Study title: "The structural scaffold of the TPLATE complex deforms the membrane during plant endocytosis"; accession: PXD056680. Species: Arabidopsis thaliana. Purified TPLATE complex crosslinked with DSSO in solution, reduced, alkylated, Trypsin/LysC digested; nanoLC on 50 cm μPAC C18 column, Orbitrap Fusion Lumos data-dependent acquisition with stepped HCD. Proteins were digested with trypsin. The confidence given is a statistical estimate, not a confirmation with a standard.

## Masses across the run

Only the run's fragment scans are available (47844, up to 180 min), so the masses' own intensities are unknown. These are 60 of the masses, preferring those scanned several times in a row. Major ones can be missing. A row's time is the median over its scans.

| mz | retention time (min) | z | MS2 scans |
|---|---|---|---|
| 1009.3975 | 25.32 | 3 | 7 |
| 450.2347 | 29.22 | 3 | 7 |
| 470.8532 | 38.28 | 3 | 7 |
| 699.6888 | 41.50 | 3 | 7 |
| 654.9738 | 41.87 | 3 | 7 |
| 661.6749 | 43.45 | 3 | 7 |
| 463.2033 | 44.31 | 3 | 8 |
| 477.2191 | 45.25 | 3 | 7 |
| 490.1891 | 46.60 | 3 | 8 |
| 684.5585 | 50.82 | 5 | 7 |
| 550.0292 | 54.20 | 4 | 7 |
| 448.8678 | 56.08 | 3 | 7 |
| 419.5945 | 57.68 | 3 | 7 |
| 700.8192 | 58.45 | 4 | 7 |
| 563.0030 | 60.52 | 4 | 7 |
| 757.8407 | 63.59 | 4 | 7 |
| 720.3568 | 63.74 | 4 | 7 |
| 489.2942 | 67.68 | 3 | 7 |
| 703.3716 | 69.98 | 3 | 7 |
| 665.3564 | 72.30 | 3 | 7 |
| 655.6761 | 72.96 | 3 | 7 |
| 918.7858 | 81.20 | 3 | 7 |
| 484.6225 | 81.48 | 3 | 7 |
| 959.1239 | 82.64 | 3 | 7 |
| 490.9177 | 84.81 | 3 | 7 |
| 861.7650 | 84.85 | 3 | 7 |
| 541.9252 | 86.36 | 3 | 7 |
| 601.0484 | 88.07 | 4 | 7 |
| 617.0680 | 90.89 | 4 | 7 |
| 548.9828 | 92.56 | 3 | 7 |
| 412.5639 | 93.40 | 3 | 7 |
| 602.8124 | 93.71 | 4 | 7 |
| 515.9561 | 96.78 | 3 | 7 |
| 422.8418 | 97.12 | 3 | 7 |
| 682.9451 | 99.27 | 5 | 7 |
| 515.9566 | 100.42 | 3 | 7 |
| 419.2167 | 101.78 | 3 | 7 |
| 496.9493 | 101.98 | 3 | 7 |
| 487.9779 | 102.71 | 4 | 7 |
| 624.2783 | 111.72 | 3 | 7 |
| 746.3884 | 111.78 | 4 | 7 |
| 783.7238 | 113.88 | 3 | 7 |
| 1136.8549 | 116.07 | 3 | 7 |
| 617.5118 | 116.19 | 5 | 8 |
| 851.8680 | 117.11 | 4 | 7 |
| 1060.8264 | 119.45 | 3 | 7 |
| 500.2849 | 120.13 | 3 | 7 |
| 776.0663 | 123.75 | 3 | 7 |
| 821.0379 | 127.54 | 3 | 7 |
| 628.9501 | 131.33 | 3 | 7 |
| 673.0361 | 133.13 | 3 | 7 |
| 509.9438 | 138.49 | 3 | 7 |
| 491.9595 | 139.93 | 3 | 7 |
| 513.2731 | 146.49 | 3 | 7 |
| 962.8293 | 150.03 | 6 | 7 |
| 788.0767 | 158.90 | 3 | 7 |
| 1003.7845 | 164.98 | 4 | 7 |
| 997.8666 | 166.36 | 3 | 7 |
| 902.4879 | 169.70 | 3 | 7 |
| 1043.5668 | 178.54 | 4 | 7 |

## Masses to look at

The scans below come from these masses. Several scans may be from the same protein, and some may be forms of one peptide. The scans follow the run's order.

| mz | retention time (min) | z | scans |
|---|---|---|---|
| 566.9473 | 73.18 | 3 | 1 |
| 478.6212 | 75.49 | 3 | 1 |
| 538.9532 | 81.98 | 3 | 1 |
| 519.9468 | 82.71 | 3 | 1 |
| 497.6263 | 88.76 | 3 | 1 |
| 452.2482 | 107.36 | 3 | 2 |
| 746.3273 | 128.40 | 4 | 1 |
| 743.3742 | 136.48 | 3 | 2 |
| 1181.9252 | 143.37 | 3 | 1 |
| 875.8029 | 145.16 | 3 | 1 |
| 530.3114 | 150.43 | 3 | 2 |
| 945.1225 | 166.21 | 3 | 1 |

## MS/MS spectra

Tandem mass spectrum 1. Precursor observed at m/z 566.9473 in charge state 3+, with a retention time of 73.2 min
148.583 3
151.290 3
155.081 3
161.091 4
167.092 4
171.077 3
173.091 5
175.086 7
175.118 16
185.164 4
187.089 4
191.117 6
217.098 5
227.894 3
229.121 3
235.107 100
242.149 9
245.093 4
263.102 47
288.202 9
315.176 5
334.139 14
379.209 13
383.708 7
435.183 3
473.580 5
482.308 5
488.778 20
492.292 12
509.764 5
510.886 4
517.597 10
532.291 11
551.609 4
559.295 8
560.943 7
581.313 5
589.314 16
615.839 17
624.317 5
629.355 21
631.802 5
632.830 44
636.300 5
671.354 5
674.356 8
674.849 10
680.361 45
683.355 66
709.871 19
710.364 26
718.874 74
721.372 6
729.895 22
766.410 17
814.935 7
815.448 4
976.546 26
Peak annotations: y1 +R 175.12, y3 +GF 379.21, y4 +L 492.29, y5 +H 629.36, y5++ 315.18, y6 +H 766.41, y6++ 383.71, y8 +PL 976.55, y8++ 488.78, y9++ +S 532.29, y10++ +N 589.31, y11++ +S 632.83, y12++ +T 683.36, y13++ +A 718.87, b2 +DF 263.10, b3 +A 334.14, b4 +T 435.18, y11-NH3++ 624.32, y12-H2O++ 674.36, y13-H2O++ 709.87, y13-NH3++ 710.36, b2-H2O 245.09, a2 235.11, prec-H2O+++ 560.94, internal AT-H2O 155.08, internal AT 173.09
Candidate peptides:
- DFATSNSPLHHLGFR - almost certain, 99%
Protein: Phosphatidylinositol 3-and 4-kinase family protein with FAT domain-containing protein (TRA1A, F4IPJ1)

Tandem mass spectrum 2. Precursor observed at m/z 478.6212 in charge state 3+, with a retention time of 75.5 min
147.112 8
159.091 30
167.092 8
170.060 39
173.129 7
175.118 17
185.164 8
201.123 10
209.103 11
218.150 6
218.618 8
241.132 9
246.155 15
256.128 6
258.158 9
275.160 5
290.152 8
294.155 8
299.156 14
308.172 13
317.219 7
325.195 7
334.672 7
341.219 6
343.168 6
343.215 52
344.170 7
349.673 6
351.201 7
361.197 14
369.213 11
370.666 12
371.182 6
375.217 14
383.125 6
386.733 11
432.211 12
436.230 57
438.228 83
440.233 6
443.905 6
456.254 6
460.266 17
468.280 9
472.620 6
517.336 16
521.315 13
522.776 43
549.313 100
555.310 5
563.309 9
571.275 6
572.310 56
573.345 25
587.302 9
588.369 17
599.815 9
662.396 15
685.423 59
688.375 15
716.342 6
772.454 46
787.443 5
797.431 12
Peak annotations: y1 +K 147.11, y2 +A 218.15, y3 +V 317.22, y5 +SI 517.34, y6 +A 588.37, y7 +P 685.42, y7++ 343.22, y8 +S 772.45, y8++ 386.73, b2 +HA 209.10, b3 +V 308.17, b4 +Q 436.23, b4++ 218.62, b5 +L 549.31, b5++ 275.16, b6 +L 662.40, b7++ +S 375.22, y2-NH3 201.12, a5 521.32, prec-H2O+++ 472.62, internal SPA 256.13, internal VQL 341.22, internal LSPA 369.21, internal PASIV 468.28
Candidate peptides:
- HAVQLLSPASIVAK - almost certain, 99%
Protein: RuvB-like protein 1 (RIN1, Q9FMR9)

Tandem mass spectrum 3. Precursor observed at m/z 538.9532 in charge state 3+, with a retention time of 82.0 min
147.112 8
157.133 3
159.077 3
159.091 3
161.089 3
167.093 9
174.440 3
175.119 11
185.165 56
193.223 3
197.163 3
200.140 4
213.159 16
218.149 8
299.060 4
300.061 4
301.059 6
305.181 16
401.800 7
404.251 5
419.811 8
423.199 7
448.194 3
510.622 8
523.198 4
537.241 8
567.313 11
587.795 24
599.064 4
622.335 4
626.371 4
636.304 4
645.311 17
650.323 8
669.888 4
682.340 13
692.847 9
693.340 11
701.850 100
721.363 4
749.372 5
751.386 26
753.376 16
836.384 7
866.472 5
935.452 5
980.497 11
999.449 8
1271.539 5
Peak annotations: y1 +K 147.11, y2 +A 218.15, y3 +S 305.18, y4 +V 404.25, y5 +Y 567.31, y6 +D 682.34, y7 +A 753.38, y9 +NI 980.50, y10++ +H(cam) 587.80, y11++ +D 645.31, y12++ +L 701.85, y13++ +V 751.39, b2 +LV 213.16, y2-H2O 200.14, y11-H2O++ 636.30, y12-H2O++ 692.85, y12-NH3++ 693.34, a2 185.17, internal SA 159.08, internal LDH(cam) 423.20, internal LDH(cam)N 537.24
Candidate peptides:
- LVLDH(cam)NIADYVSAK - highly likely, 90%
Protein: Pre-mRNA-processing-splicing factor 8A (PRP8A, Q9SSD2)

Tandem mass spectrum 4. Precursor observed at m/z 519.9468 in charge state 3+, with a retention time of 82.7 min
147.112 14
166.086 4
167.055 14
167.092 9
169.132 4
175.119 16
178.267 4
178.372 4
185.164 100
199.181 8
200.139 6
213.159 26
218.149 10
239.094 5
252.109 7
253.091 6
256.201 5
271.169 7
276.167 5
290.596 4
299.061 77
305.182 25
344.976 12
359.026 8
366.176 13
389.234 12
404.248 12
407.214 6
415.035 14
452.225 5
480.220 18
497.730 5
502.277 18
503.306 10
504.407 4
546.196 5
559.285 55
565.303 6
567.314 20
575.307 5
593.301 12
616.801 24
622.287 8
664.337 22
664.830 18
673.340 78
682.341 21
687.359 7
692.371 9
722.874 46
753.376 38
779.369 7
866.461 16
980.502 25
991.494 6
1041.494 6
Relative to scan 3, the neutral mass is about 57.02 Da lighter. Shared peaks include that scan's y1, y2, y3, y4, y5, y6, y7 and y9. Shifted by that mass, divided by the ion's charge: scan 3's y10++ to 559.29, y11++ to 616.80, y12++ to 673.34, y13++ to 722.87.
Peak annotations: y1 +K 147.11, y2 +A 218.15, y3 +S 305.18, y4 +V 404.25, y5 +Y 567.31, y6 +D 682.34, y7 +A 753.38, y8 +I 866.46, y9 +N 980.50, y10++ +H 559.29, y11++ +D 616.80, y12++ +L 673.34, y13++ +V 722.87, b2 +LV 213.16, b6 692.37, y2-H2O 200.14, y12-NH3++ 664.83, a2 185.16, internal HN 252.11, internal DH 253.09, internal LDH 366.18, internal LDHN 480.22
Candidate peptides:
- LVLDHNIADYVSAK - almost certain, 99%
Protein: Pre-mRNA-processing-splicing factor 8A (PRP8A, Q9SSD2)

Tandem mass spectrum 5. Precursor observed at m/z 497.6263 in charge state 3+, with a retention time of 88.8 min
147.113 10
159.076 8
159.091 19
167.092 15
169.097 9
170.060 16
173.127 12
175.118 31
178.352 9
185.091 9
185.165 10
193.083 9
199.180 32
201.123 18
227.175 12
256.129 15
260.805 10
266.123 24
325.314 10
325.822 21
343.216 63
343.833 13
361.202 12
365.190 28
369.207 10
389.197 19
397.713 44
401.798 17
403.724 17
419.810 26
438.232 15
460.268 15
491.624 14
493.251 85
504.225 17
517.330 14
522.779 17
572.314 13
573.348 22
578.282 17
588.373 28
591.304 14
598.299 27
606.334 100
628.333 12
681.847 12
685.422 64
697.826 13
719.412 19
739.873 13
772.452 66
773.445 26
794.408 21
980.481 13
Peak annotations: y1 +K 147.11, y5 517.33, y6 +A 588.37, y7 +P 685.42, y7++ 343.22, y8 +S 772.45, b2 +(cam)-HA 266.12, b3 +V 365.19, b4 +Q 493.25, b5 +L 606.33, b6 +L 719.41, b7++ +S 403.72, y2-NH3 201.12, b10-NH3++ 522.78, a1 167.09, prec-H2O+++ 491.62, internal AS 159.08, internal PA 169.10, internal SP 185.09, internal LL-CO 199.18, internal LL 227.18, internal SPA 256.13
Candidate peptides:
- (cam)-HAVQLLSPASIVAK - about even, 45%
- H(cam)AVQLLSPASIVAK - less likely, 25%
Protein: RuvB-like protein 1 (RIN1, Q9FMR9), if the peptide is right

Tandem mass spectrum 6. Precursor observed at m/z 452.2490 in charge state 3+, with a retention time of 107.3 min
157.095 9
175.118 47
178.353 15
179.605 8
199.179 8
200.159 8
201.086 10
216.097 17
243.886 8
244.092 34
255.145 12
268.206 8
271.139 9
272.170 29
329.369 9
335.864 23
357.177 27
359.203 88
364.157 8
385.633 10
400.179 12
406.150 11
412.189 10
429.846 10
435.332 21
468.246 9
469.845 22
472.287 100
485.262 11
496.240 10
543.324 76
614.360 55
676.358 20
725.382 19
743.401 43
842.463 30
Peak annotations: y1 +R 175.12, y2 +P 272.17, y3 +S 359.20, y4 +L 472.29, y5 +A 543.32, y6 +A 614.36, y7 +E 743.40, y8 +V 842.46, b2 +GV 157.10, b3 +N 271.14, b4 +E 400.18, y2-NH3 255.15, y7-H2O 725.38, b5-NH3 496.24, internal EA 201.09, internal NE-CO 216.10, internal NE 244.09, internal NEL 357.18
Candidate peptides:
- GVNELVEAALSPR - almost certain, 99%
Protein: Phosphatidylinositol 3-and 4-kinase family protein with FAT domain-containing protein (TRA1A, F4IPJ1)

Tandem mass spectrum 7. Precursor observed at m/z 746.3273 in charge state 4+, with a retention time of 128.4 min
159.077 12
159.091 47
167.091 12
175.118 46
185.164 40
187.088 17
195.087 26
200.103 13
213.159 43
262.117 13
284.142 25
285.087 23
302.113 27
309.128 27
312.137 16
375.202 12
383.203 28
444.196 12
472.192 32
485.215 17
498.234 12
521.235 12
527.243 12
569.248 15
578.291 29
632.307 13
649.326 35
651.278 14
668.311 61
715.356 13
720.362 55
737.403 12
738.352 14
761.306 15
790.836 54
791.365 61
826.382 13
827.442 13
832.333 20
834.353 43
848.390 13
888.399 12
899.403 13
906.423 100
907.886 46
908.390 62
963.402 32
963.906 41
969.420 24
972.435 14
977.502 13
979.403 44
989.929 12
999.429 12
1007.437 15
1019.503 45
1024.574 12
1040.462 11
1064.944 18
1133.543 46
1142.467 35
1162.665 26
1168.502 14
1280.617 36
Peak annotations: y1 +R 175.12, y6 761.31, y7 +A 832.33, y8 +F 979.40, y9 +Y 1142.47, y13++ 790.84, y14++ +S 834.35, y15++ +F 907.89, y17++ +AQ 1007.44, y18++ +D 1064.94, b2 +GH 195.09, b3 +N 309.13, b4 +Y 472.19, b5 +P 569.25, b6 +V 668.31, b8 +WD 969.42, b8++ 485.22, b9 +A 1040.46, b10 +Q 1168.50, y16-NH3++ 963.40, b6-NH3 651.28, a2 167.09, a4 444.20, internal PVWD 498.23, imm. W 159.09, y15++ 13C 908.39, y16-NH3++ 13C 963.91
Candidate peptides:
- GHNYPVWDAQFSPFGHYFASC(cam)SHDR - almost certain, 99%
Protein: Transcription initiation factor TFIID subunit 5 (TAF5, Q6S7B0)

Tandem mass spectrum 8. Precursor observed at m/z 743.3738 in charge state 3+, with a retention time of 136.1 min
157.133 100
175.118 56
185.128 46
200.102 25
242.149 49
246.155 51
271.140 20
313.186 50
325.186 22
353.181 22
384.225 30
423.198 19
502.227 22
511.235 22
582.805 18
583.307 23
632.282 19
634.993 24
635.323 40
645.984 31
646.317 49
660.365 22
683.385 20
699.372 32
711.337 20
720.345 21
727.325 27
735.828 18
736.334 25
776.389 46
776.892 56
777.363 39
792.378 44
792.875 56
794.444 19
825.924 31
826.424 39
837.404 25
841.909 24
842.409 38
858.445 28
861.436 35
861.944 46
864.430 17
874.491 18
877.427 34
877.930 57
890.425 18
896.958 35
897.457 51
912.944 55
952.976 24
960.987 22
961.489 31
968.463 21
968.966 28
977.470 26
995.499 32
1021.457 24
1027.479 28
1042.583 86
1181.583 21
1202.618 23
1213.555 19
Peak annotations: y1 +R 175.12, y2 +A 246.16, y6 660.37, y8 +TL 874.49, y10 +PA 1042.58, y18++ 960.99, b3 +(cam)-HLD 423.20, b6 +PES 736.33, b9-H2O 1021.46, b9-H2O++ 511.24, y18++ 13C 961.49
Candidate peptides:
- (cam)-HLDPESTTTFPATLAELTAR - less likely, 25%
- H(cam)LDPESTTTFPATLAELTAR - less likely, 15%
Protein: Phosphatidylinositol 3-and 4-kinase family protein with FAT domain-containing protein (TRA1A, F4IPJ1), if the peptide is right

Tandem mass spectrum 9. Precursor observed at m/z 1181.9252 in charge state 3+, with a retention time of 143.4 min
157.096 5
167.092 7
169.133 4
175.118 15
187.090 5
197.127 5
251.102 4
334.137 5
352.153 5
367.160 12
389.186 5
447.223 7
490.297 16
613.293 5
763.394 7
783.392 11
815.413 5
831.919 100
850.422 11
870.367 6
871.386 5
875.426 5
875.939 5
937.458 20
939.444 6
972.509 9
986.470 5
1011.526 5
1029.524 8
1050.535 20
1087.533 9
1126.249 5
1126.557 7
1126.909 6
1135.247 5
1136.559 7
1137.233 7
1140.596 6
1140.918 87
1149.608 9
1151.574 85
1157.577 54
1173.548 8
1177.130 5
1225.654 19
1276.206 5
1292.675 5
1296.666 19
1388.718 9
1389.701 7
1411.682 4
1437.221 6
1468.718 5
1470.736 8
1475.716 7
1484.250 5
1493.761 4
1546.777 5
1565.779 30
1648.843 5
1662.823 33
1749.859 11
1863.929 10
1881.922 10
Peak annotations: y1 +R 175.12, y4 +TTI 490.30, y7 +SAD 763.39, y8 +S 850.42, y9 +S 937.46, y10 +L 1050.54, y11 +V 1149.61, y12 +F 1296.67, y13 +D 1411.68, y14 +G 1468.72, y15 +P 1565.78, y15++ 783.39, y16 +P 1662.82, y16++ 831.92, y17 +S 1749.86, y17++ 875.43, b2 +SY 251.10, b3 +T 352.15, b9 972.51, b10 +G 1029.52, b12 +PV 1225.65, b13 +Y 1388.72, b15 +SA 1546.78, b18 +TFS 1881.92, b3-H2O 334.14, b4-H2O 447.22, b10-H2O 1011.53, b16-H2O++ 815.41, b18-H2O 1863.93, internal PV-CO 169.13, internal PV 197.13, internal PPGD 367.16, internal PPGDFV 613.29
Candidate peptides:
- SYTLLLGHSGPVYSATFSPPGDFVLSSSADTTIR - almost certain, 99%
Protein: Transcription initiation factor TFIID subunit 5 (TAF5, Q6S7B0)

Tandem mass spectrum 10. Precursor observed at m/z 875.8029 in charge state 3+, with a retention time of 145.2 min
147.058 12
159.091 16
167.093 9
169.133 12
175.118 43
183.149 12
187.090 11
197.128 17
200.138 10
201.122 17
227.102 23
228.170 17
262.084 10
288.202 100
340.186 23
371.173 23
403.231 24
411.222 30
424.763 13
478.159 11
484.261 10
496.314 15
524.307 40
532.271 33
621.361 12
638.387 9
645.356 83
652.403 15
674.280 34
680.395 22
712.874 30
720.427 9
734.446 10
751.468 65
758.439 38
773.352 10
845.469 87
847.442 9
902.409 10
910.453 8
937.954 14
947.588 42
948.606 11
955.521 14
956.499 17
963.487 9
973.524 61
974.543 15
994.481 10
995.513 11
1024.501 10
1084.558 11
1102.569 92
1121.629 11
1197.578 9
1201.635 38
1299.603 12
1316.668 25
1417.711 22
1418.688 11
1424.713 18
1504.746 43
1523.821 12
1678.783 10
Peak annotations: none made
Candidate peptides: unknown

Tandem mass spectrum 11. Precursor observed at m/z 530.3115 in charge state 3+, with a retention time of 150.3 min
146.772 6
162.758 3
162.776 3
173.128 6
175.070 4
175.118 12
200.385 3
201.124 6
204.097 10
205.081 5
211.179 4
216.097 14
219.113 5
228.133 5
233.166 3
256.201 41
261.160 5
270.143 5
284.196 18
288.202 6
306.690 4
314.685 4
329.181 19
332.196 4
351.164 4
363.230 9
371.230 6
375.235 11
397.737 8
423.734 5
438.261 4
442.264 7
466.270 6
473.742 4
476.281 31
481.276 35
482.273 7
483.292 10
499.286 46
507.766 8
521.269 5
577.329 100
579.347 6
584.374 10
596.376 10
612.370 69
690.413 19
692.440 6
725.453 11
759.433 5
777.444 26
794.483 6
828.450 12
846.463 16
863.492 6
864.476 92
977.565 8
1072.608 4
Peak annotations: y1 +R 175.12, y2 +L 288.20, y3 +S 375.24, y4 +T 476.28, y5 +T 577.33, y6 +L 690.41, y7 +S 777.44, y8 +S 864.48, y9 +I 977.57, b2 +(cam)-LI 284.20, b3 +S 371.23, b4 +Q 499.29, b5 +I 612.37, b6 +I 725.45, y7-H2O 759.43, y8-H2O 846.46, y8-H2O++ 423.73, b4-H2O 481.28, a2 256.20, a5 584.37, internal IS-CO 173.13, internal SS 175.07, internal IS 201.12, internal SQ 216.10, internal ISQ 329.18, internal ISQI 442.26
Candidate peptides:
- (cam)-LISQIISSLTTSLR - more likely than not, 75%
Protein: Tubulin alpha-5 chain (TUBA5, B9DHQ0), if the peptide is right

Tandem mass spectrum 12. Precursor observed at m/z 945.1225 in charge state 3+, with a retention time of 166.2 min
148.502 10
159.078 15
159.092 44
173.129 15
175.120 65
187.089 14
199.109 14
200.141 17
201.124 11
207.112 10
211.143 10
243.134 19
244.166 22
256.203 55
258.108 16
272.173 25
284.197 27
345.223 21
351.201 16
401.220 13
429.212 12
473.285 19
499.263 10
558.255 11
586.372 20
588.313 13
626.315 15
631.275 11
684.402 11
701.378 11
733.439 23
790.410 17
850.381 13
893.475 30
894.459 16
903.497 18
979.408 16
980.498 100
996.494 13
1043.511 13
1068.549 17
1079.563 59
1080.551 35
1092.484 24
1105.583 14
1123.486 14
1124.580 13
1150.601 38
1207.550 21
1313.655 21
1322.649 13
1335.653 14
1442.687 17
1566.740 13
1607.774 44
Peak annotations: y1 +R 175.12, y3 +GI 345.22, y4 +Q 473.29, y5 +L 586.37, y6 +F 733.44, y7 +C(cam) 893.48, y8 +S 980.50, y9 +V 1079.56, y10 +A 1150.60, y11 +Y 1313.66, y12 +E 1442.69, b8 979.41, b9 +I 1092.48, a2 207.11, internal EI 243.13, internal QE 258.11, internal EIW 429.21, internal EEIW 558.26, imm. W 159.09
Candidate peptides:
- AYQETQEEIWLEYAVSC(cam)FLQGIR - almost certain, 99%
Protein: Phosphatidylinositol 3-and 4-kinase family protein with FAT domain-containing protein (TRA1A, F4IPJ1)

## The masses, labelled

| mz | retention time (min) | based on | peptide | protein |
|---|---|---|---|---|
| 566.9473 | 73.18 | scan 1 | DFATSNSPLHHLGFR | TRA1A |
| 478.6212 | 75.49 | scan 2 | HAVQLLSPASIVAK | RIN1 |
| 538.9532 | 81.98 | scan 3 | LVLDH(cam)NIADYVSAK | PRP8A |
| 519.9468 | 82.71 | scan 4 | LVLDHNIADYVSAK | PRP8A |
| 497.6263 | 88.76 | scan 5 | (cam)-HAVQLLSPASIVAK (only a guess) | RIN1, if the peptide is right |
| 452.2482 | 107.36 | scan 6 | GVNELVEAALSPR | TRA1A |
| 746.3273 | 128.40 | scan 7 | GHNYPVWDAQFSPFGHYFASC(cam)SHDR | TAF5 |
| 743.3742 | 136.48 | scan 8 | (cam)-HLDPESTTTFPATLAELTAR (only a guess) | TRA1A, if the peptide is right |
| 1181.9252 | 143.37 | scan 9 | SYTLLLGHSGPVYSATFSPPGDFVLSSSADTTIR | TAF5 |
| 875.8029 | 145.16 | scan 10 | unlabelled | - |
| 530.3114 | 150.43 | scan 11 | (cam)-LISQIISSLTTSLR (uncertain) | TUBA5, if the peptide is right |
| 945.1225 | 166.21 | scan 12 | AYQETQEEIWLEYAVSC(cam)FLQGIR | TRA1A |

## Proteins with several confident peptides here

- Scans 1, 6 and 12: 3 peptides of Phosphatidylinositol 3-and 4-kinase family protein with FAT domain-containing protein (TRA1A, F4IPJ1). These scans cover residues 2949-2963, 3089-3111 and 3833-3845 of its 3858 residues. Scan 8 may belong here too.
- Scans 7 and 9: 2 peptides of Transcription initiation factor TFIID subunit 5 (TAF5, Q6S7B0). These scans cover residues 410-443 and 458-482 of its 669 residues.